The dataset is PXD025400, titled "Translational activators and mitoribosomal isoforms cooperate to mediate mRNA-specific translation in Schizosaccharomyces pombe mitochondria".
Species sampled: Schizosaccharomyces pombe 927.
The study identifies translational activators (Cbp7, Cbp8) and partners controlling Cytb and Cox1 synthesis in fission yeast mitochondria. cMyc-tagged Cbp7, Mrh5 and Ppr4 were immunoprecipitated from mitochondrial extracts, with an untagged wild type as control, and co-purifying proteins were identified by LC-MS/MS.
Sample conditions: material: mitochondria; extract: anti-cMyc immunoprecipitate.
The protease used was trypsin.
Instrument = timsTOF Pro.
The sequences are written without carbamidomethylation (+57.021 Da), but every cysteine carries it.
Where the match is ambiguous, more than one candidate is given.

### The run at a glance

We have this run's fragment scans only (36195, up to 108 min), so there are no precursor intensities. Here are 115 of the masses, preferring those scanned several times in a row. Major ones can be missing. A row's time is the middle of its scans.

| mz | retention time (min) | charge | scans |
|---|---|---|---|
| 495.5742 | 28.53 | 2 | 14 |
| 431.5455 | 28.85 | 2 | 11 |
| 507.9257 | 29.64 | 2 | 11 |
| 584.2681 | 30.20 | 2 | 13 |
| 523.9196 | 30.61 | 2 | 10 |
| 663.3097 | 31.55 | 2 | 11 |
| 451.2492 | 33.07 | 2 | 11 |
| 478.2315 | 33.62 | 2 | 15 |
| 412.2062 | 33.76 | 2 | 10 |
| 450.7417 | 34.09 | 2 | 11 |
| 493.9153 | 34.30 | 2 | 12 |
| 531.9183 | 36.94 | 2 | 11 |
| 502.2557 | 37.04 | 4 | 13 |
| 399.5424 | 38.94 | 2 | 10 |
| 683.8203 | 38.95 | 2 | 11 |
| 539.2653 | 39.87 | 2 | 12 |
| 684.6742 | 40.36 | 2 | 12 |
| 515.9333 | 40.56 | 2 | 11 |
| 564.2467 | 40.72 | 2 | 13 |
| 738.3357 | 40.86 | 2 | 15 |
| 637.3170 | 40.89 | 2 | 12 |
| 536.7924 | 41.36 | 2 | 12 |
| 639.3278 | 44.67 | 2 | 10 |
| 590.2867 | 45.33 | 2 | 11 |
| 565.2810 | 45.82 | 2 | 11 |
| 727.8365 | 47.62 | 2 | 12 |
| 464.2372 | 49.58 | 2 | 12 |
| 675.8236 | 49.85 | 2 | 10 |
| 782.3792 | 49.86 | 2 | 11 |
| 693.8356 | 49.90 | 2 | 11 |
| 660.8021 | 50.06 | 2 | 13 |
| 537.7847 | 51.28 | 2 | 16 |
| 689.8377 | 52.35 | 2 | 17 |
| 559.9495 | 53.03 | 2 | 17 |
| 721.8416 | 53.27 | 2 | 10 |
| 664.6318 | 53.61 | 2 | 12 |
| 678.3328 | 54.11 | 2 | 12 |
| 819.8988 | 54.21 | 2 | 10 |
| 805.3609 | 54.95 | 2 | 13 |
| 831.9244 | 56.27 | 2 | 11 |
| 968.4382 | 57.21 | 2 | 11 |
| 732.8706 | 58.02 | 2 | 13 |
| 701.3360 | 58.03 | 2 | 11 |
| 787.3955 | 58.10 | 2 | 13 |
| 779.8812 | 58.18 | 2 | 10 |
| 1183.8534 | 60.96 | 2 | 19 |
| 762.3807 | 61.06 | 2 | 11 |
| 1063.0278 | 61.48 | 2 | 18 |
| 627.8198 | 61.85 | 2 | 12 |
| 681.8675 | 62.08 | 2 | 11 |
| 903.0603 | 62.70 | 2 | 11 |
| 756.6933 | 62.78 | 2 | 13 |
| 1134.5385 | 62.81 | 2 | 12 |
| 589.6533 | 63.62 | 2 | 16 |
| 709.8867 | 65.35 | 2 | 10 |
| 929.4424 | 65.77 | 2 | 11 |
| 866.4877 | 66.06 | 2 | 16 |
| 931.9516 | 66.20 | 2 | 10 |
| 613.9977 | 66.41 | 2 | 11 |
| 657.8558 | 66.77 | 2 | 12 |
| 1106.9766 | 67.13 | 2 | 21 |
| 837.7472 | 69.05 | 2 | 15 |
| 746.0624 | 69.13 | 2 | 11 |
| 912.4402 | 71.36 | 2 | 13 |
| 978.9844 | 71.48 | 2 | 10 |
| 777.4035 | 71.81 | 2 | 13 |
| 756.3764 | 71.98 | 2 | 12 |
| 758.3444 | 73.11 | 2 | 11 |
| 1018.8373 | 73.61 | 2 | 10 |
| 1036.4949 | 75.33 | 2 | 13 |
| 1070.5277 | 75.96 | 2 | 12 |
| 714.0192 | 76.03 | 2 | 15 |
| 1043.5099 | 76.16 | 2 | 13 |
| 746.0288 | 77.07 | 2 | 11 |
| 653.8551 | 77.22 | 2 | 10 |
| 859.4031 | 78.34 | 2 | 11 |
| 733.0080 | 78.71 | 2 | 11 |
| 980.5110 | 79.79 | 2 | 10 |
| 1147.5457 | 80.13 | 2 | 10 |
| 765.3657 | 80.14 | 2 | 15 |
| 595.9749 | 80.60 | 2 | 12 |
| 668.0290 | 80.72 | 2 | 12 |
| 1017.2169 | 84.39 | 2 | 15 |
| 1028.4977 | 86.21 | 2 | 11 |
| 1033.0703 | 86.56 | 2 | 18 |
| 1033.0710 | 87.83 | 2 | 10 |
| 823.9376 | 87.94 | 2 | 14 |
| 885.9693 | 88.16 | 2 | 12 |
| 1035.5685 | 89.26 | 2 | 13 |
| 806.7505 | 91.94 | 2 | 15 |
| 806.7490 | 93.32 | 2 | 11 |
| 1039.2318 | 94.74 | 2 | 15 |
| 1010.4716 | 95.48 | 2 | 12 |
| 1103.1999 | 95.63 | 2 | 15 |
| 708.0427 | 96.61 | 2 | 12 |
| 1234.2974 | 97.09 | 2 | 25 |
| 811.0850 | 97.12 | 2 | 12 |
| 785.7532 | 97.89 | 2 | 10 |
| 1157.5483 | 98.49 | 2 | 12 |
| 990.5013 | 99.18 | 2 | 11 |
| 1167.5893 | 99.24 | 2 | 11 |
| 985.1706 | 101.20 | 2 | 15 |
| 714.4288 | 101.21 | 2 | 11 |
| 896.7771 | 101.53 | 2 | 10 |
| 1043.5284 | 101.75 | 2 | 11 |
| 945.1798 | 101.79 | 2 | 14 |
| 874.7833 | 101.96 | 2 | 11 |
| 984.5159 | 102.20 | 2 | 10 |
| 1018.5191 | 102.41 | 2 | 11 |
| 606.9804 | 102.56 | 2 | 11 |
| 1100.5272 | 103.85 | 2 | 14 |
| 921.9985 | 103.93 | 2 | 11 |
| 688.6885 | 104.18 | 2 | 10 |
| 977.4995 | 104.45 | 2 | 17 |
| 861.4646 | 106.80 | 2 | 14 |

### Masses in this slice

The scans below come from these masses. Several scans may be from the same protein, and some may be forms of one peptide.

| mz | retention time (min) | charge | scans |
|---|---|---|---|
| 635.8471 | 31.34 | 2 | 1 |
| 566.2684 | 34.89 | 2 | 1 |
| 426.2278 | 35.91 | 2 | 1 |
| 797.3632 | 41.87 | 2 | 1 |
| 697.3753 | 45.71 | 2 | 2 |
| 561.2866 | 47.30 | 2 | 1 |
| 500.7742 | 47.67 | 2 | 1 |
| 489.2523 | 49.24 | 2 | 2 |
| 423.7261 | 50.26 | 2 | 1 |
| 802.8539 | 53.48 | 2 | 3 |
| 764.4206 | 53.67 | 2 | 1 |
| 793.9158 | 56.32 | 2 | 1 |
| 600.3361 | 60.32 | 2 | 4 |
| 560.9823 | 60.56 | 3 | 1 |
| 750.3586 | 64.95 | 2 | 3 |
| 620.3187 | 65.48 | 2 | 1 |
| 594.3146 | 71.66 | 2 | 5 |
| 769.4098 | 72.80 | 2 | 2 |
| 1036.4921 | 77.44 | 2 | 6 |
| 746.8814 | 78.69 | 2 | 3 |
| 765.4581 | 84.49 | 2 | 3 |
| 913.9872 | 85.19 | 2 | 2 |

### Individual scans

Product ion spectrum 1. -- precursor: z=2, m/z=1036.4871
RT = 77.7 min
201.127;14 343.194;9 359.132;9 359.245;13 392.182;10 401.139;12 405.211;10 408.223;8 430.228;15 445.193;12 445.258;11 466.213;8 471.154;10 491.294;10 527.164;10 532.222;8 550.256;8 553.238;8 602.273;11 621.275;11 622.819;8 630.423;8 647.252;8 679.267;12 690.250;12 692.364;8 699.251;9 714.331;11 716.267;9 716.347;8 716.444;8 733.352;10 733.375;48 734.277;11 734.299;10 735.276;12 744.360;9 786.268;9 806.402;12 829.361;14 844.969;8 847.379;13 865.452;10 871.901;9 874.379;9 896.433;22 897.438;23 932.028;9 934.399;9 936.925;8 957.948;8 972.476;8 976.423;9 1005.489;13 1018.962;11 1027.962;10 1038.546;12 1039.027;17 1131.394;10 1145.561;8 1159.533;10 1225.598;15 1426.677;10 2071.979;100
Peak assignments:
b4	445.193
b5	532.222
y5-H2O	602.273
b6	647.252
b7-H2O	716.267
y6-NH3	716.347
y6	733.375
b7	734.277
b8-H2O	829.361
b8	847.379
y15++	871.901
y7	896.433
y7 iso1	897.438
b9	934.399
parent-NH3++	1027.962
y10	1225.598
Candidate peptides:
- SLEDSDSLSELYLTNEEK, firm
Protein: SWI/SNF and RSC complexes subunit ssr1 (ssr1, O13788)

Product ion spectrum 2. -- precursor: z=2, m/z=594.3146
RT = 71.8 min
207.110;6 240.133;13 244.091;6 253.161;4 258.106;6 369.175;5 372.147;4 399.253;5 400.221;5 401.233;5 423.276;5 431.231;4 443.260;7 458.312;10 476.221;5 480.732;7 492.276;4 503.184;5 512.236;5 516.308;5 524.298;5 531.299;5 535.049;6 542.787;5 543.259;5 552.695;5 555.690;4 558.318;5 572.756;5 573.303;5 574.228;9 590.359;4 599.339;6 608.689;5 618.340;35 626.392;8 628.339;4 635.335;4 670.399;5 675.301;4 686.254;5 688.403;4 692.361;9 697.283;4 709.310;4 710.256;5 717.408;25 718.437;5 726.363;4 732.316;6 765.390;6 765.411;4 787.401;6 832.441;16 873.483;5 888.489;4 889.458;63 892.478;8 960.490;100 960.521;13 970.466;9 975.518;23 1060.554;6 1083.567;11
Peak assignments:
y4	458.312
y5	618.340
y6	717.408
y7	832.441
y8	889.458
y9	960.490
Candidate peptides:
- NLAGDVCAVLR, firm
Protein: SWI/SNF and RSC complexes subunit ssr1 (ssr1, O13788)

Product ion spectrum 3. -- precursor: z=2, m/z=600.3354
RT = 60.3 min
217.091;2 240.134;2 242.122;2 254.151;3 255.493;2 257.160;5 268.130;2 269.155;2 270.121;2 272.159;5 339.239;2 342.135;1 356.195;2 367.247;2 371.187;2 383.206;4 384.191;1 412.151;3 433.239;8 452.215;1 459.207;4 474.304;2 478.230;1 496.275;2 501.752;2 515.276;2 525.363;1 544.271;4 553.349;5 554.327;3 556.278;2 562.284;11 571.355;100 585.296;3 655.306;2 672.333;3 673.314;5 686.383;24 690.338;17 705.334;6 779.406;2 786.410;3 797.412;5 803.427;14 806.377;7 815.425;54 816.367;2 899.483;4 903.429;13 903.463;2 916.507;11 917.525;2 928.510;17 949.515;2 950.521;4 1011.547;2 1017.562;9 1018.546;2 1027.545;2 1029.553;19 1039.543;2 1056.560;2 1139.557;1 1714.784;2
Peak assignments:
b3-H2O	254.151
y2-NH3	257.160
b3	272.159
internal TIED	459.207
y4	474.304
b5-H2O	496.275
y9++	515.276
y5-H2O	553.349
y5-NH3	554.327
y5	571.355
y6	686.383
y7-H2O	797.412
y7	815.425
y8	928.510
y9-H2O	1011.547
y9	1029.553
Candidate peptides:
- AVTIEDPSIVR, firm
Protein: SWI/SNF and RSC complexes subunit ssr1 (ssr1, O13788)

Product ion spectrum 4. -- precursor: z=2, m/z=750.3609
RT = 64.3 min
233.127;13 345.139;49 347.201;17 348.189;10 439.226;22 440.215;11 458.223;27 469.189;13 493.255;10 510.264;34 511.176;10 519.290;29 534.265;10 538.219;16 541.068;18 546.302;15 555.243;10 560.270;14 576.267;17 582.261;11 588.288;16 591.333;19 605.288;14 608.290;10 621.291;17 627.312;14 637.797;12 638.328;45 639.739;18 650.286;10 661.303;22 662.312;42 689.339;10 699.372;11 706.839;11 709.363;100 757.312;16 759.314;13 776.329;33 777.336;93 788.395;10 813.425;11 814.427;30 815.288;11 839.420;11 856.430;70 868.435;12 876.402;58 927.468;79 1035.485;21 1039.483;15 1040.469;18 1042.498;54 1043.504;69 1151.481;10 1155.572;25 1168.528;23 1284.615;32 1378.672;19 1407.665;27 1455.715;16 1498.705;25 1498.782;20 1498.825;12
Peak assignments:
b3	345.139
y3	439.226
b4-H2O	440.215
b4	458.223
y4	510.264
b5-H2O	555.243
y5-NH3	621.291
y5	638.328
y12++	706.839
y6	709.363
y7	856.430
y8	927.468
y9	1042.498
y9 iso1	1043.504
y10	1155.572
y11	1284.615
Candidate peptides:
- SQELDAFAQATYR, firm
Protein: SWI/SNF and RSC complexes subunit ssr1 (ssr1, O13788)

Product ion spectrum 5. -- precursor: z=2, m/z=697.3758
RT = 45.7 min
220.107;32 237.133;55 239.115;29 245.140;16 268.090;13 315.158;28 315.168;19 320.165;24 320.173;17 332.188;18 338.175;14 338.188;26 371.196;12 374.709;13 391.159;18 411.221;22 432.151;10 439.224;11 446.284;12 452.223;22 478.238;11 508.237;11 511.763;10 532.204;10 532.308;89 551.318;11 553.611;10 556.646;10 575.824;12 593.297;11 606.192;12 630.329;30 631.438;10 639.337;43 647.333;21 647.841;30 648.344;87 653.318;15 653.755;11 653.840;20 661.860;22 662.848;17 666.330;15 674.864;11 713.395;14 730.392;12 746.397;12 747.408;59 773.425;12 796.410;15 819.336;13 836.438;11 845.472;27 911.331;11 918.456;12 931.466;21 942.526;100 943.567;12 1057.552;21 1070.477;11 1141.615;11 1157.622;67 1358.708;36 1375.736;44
Peak assignments:
b2	237.133
y3-NH3	315.168
b3-H2O	320.173
y3	332.188
b3	338.188
internal PVVD	411.221
b4	452.223
y5	532.308
b6-H2O	630.329
y12-NH3++	639.337
y6	647.333
y12++	647.841
b6	648.344
b7-NH3	730.392
y7	746.397
b7	747.408
y8	845.472
b9-H2O	931.466
y9	942.526
y11	1157.622
Candidate peptides:
- VHTNPVVDSLQGK, firm
Protein: SWI/SNF and RSC complexes subunit ssr1 (ssr1, O13788)

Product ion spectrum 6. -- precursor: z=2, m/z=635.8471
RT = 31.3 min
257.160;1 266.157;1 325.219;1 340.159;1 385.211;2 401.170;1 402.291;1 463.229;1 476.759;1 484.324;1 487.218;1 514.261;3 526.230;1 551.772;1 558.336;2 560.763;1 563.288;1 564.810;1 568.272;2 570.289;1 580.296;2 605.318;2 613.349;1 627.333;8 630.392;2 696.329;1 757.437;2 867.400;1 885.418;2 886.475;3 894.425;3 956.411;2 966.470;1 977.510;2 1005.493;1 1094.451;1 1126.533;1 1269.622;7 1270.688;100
Peak assignments:
y2-NH3	257.160
b4	514.261
y5	558.336
b5-NH3	568.272
parent-NH3++	627.333
b6-NH3	696.329
y7	757.437
b8-NH3	867.400
y8	886.475
parent	1270.688
Candidate peptides:
- RVEEAQNGLVR, good
Protein: Sensitive to high expression protein 9 homolog, mitochondrial (she9, Q9P6N3)

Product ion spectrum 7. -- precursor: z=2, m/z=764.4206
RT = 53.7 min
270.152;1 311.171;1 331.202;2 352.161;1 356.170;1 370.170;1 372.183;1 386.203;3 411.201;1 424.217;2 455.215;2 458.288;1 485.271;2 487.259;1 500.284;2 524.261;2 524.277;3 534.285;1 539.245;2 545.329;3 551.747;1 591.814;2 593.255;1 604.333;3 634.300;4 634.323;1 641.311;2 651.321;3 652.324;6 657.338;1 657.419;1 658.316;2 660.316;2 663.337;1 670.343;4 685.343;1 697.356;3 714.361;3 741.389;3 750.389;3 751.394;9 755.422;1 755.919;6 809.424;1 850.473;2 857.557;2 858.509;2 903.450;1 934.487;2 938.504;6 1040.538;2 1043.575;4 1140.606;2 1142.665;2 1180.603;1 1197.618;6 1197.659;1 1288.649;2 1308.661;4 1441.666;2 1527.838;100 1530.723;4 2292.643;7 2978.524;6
Peak assignments:
y3	331.202
b4	386.203
b5	485.271
b6-H2O	524.277
y5	545.329
b13-NH3++	634.323
y6-NH3	657.338
b7	670.343
b8	741.389
parent-H2O++	755.422
parent-NH3++	755.919
y10	1043.575
b12	1197.659
parent	1527.838
Candidate peptides:
- KGEAVGQALELTSPK, good
Protein: Sensitive to high expression protein 9 homolog, mitochondrial (she9, Q9P6N3)

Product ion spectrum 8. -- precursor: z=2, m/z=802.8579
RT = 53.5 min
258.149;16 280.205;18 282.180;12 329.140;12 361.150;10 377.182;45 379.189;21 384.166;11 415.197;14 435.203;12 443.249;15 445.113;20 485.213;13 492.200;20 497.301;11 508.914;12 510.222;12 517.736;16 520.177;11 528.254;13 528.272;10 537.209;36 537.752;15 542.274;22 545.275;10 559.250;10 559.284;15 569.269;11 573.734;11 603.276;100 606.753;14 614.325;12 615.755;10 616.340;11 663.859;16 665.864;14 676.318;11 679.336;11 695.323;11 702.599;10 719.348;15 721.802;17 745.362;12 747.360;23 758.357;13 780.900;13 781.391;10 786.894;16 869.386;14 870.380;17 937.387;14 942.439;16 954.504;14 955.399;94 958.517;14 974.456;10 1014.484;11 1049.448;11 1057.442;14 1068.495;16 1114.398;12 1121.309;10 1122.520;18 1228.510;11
Peak assignments:
internal CIS	361.150
b3	377.182
y4-NH3	528.254
b4	537.209
y4	545.275
y7-H2O	937.387
y7	955.399
y9	1228.510
Candidate peptides:
- YNVCISCYQQNR, good
Protein: SWI/SNF and RSC complexes subunit ssr1 (ssr1, O13788)

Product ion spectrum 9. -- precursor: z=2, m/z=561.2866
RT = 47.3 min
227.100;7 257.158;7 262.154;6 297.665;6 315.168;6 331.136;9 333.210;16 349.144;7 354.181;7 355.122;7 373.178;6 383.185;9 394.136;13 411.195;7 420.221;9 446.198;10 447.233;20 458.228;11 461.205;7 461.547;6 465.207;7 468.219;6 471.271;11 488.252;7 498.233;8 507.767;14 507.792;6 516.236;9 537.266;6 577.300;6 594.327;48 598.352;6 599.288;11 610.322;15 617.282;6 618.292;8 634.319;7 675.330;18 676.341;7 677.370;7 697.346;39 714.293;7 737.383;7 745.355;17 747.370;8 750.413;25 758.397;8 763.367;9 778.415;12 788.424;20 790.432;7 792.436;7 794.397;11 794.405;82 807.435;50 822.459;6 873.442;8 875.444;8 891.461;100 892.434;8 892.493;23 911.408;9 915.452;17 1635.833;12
Peak assignments:
b6	599.288
y5	610.322
y7	794.405
y8-H2O	873.442
y8	891.461
Candidate peptides:
- MVPPSSFTQK, firm
Protein: SWI/SNF and RSC complexes subunit ssr1 (ssr1, O13788)

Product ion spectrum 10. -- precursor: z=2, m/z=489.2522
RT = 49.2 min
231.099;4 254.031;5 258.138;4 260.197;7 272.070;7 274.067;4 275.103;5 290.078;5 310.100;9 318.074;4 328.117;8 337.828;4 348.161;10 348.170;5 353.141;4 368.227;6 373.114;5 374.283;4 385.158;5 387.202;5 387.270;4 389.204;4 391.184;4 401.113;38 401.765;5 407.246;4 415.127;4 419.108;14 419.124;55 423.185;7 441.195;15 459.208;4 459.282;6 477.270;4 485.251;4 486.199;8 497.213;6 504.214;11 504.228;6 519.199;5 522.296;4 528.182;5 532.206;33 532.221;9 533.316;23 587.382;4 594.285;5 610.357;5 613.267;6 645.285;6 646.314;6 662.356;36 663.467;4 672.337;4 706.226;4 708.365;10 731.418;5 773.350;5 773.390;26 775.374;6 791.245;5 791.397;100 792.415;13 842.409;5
Peak assignments:
y2	260.197
y6-H2O++	387.202
internal EEC-H2O	401.113
internal EEC	419.124
internal EECI	532.206
y4	533.316
y5	662.356
y6-H2O	773.390
y6	791.397
Candidate peptides:
- SVEECILK, firm
Protein: SWI/SNF and RSC complexes subunit ssr1 (ssr1, O13788)

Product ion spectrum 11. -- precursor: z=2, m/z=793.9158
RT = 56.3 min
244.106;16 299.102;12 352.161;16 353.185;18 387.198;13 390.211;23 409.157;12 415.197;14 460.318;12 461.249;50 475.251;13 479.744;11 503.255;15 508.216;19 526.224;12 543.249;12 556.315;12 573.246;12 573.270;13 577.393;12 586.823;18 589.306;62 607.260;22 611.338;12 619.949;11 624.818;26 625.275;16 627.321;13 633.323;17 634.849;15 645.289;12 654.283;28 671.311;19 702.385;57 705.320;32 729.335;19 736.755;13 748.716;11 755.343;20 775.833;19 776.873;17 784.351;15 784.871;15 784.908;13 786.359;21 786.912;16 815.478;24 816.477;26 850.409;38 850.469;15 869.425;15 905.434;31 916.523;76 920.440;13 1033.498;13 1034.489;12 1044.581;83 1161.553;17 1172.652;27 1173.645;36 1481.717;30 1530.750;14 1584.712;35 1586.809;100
Peak assignments:
b4-NH3	299.102
a5	387.198
y3	390.211
b5	415.197
y4	461.249
b6-NH3	526.224
b6	543.249
y10++	586.823
y5	589.306
b7-NH3	654.283
b7	671.311
y6	702.385
b8-NH3	755.343
parent-H2O++	784.908
y7	815.478
y8	916.523
y9	1044.581
y10	1172.652
Candidate peptides:
- GNGSVQQTILQASQR, firm
Protein: Sensitive to high expression protein 9 homolog, mitochondrial (she9, Q9P6N3)

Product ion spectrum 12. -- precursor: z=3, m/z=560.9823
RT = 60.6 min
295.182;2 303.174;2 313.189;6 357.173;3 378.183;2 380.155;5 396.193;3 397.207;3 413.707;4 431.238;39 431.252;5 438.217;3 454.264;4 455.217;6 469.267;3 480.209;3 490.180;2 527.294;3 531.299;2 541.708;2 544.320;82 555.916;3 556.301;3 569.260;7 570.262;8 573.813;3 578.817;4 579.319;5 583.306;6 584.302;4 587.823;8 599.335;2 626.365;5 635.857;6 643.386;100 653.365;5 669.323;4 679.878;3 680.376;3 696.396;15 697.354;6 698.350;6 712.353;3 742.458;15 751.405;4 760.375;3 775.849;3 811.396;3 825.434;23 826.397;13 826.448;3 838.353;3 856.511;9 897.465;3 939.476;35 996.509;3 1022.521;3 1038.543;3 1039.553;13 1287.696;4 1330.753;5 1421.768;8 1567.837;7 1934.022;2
Peak assignments:
y2	303.174
internal NVV	313.189
internal IEN	357.173
y3	431.238
internal KPDI	454.264
y4-NH3	527.294
y4	544.320
b5	583.306
y5-NH3	626.365
y5	643.386
b6	696.396
y6	742.458
b7	825.434
y7	856.511
b8	939.476
b9	1038.543
y12-NH3	1421.768
y13	1567.837
Candidate peptides:
- IEKPDIENVVIQQR, firm
Protein: Uncharacterized protein C13G7.11 (SPAC13G7.11, Q10275)

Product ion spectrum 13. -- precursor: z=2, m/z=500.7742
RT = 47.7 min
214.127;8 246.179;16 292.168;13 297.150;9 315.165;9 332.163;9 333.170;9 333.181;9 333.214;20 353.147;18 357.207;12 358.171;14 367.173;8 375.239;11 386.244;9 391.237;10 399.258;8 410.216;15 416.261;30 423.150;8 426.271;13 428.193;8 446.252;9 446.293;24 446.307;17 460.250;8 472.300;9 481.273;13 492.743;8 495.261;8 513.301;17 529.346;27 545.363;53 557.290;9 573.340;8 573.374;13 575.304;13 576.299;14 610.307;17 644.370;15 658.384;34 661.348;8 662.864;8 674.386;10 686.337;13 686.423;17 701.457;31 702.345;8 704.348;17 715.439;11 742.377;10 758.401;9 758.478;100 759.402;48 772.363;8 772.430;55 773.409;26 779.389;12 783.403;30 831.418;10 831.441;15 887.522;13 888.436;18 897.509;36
Peak assignments:
a3	315.165
y3	416.261
y4	529.346
y5	658.384
y6	772.430
Candidate peptides:
- EVNELLQR, fair
Protein: Sensitive to high expression protein 9 homolog, mitochondrial (she9, Q9P6N3), if the peptide is right
Likely co-fragmented peptide: NEGGVVISVK, 2+, precursor 501.28. Ions: y2 246.179, y3 333.214, y5 545.363, y7 701.457, y8 758.478, y9 887.522

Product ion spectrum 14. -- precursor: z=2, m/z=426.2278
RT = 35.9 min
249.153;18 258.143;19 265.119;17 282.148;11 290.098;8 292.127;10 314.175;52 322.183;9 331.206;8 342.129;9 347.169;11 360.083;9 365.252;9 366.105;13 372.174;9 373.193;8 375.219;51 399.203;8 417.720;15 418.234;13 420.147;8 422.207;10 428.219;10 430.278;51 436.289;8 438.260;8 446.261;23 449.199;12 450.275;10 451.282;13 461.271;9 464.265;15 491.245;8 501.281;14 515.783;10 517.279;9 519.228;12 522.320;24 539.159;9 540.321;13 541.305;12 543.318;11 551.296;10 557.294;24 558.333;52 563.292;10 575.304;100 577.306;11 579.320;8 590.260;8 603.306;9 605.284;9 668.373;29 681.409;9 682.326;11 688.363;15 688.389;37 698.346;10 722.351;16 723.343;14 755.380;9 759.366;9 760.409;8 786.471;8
Peak assignments:
y2-H2O	258.143
y3	375.219
parent-NH3++	417.720
y4	446.261
y5-H2O	557.294
y5	575.304
y6	688.389
Candidate peptides:
- YIEAVEK, firm
Protein: Sensitive to high expression protein 9 homolog, mitochondrial (she9, Q9P6N3)

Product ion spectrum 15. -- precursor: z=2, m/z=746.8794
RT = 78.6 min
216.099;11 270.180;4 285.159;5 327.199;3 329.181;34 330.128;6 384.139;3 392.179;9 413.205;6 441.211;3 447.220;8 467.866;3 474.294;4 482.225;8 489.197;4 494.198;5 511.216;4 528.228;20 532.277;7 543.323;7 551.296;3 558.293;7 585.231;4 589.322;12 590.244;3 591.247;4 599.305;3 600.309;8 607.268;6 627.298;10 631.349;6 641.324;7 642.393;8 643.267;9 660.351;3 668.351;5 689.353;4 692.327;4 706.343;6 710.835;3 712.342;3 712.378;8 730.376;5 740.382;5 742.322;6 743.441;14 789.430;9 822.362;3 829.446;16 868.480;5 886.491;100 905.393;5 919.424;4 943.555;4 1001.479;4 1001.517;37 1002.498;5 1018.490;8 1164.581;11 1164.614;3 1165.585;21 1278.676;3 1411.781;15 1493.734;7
Peak assignments:
b2	216.099
b3	329.181
internal DDV	330.128
internal IYD	392.179
internal DPSL	413.205
y4	474.294
internal PSLDD	528.228
y5	589.322
b5-NH3	590.244
b5	607.268
internal PSLDDV	627.298
y7	789.430
y8-H2O	868.480
y8	886.491
y9	1001.517
y10	1164.581
Candidate peptides:
- TNIYDPSLDDVLK, firm
Protein: SWI/SNF and RSC complexes subunit ssr1 (ssr1, O13788)

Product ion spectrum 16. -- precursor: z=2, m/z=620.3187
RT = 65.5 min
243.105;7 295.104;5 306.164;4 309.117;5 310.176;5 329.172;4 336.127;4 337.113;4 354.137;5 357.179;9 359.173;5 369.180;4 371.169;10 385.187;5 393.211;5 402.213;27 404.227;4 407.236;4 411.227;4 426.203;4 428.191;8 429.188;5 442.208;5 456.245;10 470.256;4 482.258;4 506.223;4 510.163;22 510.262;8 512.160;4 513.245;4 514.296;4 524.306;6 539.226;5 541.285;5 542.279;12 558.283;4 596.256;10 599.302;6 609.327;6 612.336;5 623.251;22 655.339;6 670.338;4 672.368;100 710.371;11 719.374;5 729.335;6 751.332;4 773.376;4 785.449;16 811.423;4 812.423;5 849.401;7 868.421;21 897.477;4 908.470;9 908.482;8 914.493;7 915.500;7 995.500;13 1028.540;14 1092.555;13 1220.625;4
Peak assignments:
y2	310.176
y5	609.327
y6	710.371
y7	811.423
y8	908.470
y9	995.500
y10	1092.555
Candidate peptides:
- FPSPTTIADYK, good
Protein: SWI/SNF and RSC complexes subunit ssr1 (ssr1, O13788)
Likely co-fragmented peptide: VLNELPEIASR, 2+, precursor 620.85. Ions: b4 456.245, y6 672.368, y7 785.449, y8 914.493, y9 1028.540

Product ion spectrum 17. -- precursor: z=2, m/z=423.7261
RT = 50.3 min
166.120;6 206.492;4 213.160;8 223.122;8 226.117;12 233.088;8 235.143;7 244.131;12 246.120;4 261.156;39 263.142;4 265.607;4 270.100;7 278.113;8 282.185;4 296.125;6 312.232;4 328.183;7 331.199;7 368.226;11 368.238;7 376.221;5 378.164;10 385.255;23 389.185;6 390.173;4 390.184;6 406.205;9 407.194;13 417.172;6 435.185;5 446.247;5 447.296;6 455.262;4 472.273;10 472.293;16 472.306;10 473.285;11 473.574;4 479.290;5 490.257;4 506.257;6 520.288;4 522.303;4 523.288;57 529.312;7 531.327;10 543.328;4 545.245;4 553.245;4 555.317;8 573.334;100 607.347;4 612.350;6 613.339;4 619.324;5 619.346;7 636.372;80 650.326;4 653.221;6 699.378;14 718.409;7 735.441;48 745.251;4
Peak assignments:
a2	246.120
y3-NH3	368.226
y3	385.255
y4-NH3	455.262
y4	472.293
y5-H2O	555.317
y5	573.334
Candidate peptides:
- SWTSPIR, good
Protein: Uncharacterized protein C13G7.11 (SPAC13G7.11, Q10275)

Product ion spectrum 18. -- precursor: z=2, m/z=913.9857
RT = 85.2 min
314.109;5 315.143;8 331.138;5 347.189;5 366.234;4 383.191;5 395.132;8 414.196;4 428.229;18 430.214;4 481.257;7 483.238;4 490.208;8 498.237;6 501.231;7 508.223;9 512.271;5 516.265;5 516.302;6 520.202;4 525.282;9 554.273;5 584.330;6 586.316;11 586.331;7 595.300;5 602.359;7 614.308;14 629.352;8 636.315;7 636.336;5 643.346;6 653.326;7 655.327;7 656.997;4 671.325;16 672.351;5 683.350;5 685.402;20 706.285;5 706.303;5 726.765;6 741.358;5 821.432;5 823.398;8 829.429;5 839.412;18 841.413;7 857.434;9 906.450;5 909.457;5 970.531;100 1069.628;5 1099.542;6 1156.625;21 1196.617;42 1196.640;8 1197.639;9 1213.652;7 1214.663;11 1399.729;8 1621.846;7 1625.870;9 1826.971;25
Peak assignments:
b2	315.143
internal WGS	331.138
internal PSTP	383.191
b3	428.229
a4	586.316
b4	614.308
b5-H2O	653.326
b5	671.325
y6	685.402
a7	829.429
b7-H2O	839.412
b7	857.434
y9	970.531
y11	1156.625
y12-NH3	1196.617
y12	1213.652
y13	1399.729
Candidate peptides:
- WQLWGSVPSTPVNTVR, good
Protein: Uncharacterized protein C13G7.11 (SPAC13G7.11, Q10275)

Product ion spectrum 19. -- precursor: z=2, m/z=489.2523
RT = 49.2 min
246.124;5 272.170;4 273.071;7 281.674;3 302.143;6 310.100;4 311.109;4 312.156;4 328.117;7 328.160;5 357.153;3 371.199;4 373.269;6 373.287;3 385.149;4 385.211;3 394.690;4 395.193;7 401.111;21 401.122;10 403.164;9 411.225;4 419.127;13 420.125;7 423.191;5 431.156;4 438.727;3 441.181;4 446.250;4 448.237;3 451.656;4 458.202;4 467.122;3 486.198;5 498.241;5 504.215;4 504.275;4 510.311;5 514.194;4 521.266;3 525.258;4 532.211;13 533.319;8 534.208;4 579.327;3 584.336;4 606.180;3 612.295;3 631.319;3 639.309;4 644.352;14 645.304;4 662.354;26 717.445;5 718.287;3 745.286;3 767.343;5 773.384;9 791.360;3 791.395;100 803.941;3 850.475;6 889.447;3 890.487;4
The same precursor as scan 10 and at about the same time. Shared peaks include scan 10's y4, y5 and y6.
Peak assignments:
y3	373.287
internal ECI	403.164
internal EECI	532.211
y4	533.319
y5-H2O	644.352
y5	662.354
y6-H2O	773.384
y6	791.395
Candidate peptides:
- SVEECILK, firm
Protein: SWI/SNF and RSC complexes subunit ssr1 (ssr1, O13788)

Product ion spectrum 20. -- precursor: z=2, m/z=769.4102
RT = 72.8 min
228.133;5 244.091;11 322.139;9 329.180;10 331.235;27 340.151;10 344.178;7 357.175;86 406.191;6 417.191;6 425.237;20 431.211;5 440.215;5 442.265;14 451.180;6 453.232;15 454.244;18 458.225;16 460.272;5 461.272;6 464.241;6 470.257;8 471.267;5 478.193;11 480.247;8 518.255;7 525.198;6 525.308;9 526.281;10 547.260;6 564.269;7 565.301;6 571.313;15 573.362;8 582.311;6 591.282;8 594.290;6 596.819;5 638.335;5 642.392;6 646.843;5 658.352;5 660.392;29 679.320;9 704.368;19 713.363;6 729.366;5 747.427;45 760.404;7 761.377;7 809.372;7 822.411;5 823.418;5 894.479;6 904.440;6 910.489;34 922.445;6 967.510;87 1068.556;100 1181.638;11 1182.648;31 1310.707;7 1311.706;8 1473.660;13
Peak assignments:
b2	228.133
internal NE	244.091
internal TGY	322.139
a3	329.180
y3	331.235
b3-NH3	340.151
b3	357.175
y4-H2O	442.265
b4-NH3	453.232
internal NELT	458.225
y4	460.272
b4	470.257
b5	571.313
y5	573.362
y11-H2O++	582.311
y6-H2O	642.392
y12-H2O++	646.843
y6	660.392
y13-NH3++	704.368
y7	747.427
parent-H2O++	760.404
y8	910.489
y9	967.510
y10	1068.556
y11	1181.638
y12	1310.707
y12 iso1	1311.706
Candidate peptides:
- LNELTGYSSIEALK, firm
Protein: Sensitive to high expression protein 9 homolog, mitochondrial (she9, Q9P6N3)

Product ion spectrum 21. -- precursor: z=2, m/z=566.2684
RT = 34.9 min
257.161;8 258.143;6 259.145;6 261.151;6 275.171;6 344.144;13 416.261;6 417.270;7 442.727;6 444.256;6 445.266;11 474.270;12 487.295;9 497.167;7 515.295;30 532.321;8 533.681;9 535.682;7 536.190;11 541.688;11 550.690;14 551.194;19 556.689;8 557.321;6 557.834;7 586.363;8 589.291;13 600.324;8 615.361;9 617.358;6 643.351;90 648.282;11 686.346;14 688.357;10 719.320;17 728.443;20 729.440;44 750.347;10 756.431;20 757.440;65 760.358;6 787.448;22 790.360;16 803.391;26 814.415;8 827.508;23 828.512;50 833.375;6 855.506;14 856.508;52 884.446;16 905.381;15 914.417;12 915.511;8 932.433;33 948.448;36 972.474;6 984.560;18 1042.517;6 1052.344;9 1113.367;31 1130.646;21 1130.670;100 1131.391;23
Peak assignments:
y4	474.270
y5	589.291
y6	688.357
y7	803.391
y8-H2O	914.417
y8	932.433
Candidate peptides:
- AQEDVDVAER, good
Protein: Sensitive to high expression protein 9 homolog, mitochondrial (she9, Q9P6N3)
Likely co-fragmented peptide: RSTVAQLVQK, 2+, precursor 565.34. Ions: y2 275.171, b4 444.256, b5 515.295, b6 643.351, b8 855.506

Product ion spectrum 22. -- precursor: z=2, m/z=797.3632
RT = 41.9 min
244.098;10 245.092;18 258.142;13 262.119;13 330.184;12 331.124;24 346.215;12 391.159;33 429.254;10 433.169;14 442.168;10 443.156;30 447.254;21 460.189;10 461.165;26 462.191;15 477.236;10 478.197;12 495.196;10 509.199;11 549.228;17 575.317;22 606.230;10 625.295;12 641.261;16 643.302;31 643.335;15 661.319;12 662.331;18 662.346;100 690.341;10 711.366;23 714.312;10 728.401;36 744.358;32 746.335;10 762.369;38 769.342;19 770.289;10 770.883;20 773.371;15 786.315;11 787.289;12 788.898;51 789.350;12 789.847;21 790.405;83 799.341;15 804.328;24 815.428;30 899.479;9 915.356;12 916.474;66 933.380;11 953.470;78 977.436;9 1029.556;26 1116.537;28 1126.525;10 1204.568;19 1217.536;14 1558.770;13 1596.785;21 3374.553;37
Peak assignments:
b2-NH3	245.092
y2-NH3	258.142
b2	262.119
internal NES	331.124
y3	346.215
b3	391.159
y4-H2O	429.254
y4	447.254
b4-H2O	460.189
b4-NH3	461.165
y8++	477.236
b4	478.197
y5	575.317
b5	641.261
y6	662.346
y7-NH3	773.371
b6-H2O	786.315
b6-NH3	787.289
y7	790.405
b6	804.328
b7-NH3	915.356
y8	953.470
y9	1116.537
Candidate peptides:
- FNESYYQSQTAQK, firm
Protein: SWI/SNF and RSC complexes subunit ssr1 (ssr1, O13788)

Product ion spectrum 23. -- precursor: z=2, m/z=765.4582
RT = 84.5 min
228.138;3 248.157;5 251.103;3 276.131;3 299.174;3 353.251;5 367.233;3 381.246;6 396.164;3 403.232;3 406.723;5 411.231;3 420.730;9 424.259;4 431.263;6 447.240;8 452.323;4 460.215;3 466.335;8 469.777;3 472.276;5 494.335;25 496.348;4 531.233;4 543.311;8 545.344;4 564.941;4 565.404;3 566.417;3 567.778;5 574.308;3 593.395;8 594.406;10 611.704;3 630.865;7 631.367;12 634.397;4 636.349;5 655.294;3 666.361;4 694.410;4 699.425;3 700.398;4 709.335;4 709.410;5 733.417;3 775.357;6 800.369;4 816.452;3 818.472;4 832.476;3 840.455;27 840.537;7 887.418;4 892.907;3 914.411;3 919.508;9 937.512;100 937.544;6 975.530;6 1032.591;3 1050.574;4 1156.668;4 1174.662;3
Peak assignments:
b4	367.233
y8++	420.730
a6	565.404
b6	593.395
y12++	630.865
y8	840.455
y9	937.512
Candidate peptides:
- GLVPLLPPPSSSIPR, good
Protein: SWI/SNF and RSC complexes subunit ssr1 (ssr1, O13788)

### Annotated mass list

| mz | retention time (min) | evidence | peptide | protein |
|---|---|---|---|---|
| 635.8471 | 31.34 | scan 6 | RVEEAQNGLVR | she9 |
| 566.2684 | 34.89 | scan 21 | AQEDVDVAER | she9 |
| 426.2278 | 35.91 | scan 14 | YIEAVEK | she9 |
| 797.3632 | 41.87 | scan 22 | FNESYYQSQTAQK | ssr1 |
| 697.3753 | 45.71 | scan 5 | VHTNPVVDSLQGK | ssr1 |
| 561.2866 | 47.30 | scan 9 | MVPPSSFTQK | ssr1 |
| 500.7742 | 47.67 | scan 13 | EVNELLQR (uncertain) | she9, if the peptide is right |
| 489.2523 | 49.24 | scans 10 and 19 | SVEECILK | ssr1 |
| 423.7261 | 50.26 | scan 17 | SWTSPIR | SPAC13G7.11 |
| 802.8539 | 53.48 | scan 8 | YNVCISCYQQNR | ssr1 |
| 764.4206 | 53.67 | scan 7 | KGEAVGQALELTSPK | she9 |
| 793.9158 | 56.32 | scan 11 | GNGSVQQTILQASQR | she9 |
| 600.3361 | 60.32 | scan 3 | AVTIEDPSIVR | ssr1 |
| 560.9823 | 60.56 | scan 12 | IEKPDIENVVIQQR | SPAC13G7.11 |
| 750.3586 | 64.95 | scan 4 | SQELDAFAQATYR | ssr1 |
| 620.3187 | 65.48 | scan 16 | FPSPTTIADYK | ssr1 |
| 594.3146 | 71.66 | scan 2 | NLAGDVCAVLR | ssr1 |
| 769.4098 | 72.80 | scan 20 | LNELTGYSSIEALK | she9 |
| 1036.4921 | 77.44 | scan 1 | SLEDSDSLSELYLTNEEK | ssr1 |
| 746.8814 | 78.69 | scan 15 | TNIYDPSLDDVLK | ssr1 |
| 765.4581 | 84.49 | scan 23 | GLVPLLPPPSSSIPR | ssr1 |
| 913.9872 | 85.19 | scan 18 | WQLWGSVPSTPVNTVR | SPAC13G7.11 |

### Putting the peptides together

- Scans 1, 2, 3, 4, 5, 8, 9, 10, 15, 16, 19, 22 and 23: 12 peptides of SWI/SNF and RSC complexes subunit ssr1 (ssr1, O13788). These scans cover residues 117-127, 168-182, 185-208, 244-279, 323-330, 347-359, 372-381, 414-431 and 466-478 of its 527 residues.
- Scans 6, 7, 11, 14, 20 and 21: 6 peptides of Sensitive to high expression protein 9 homolog, mitochondrial (she9, Q9P6N3). These scans cover residues 23-51, 75-81, 124-144 and 224-238 of its 317 residues. Scan 13 may belong here too.
- Scans 12, 17 and 18: 3 peptides of Uncharacterized protein C13G7.11 (SPAC13G7.11, Q10275). These scans cover residues 205-241 of its 269 residues.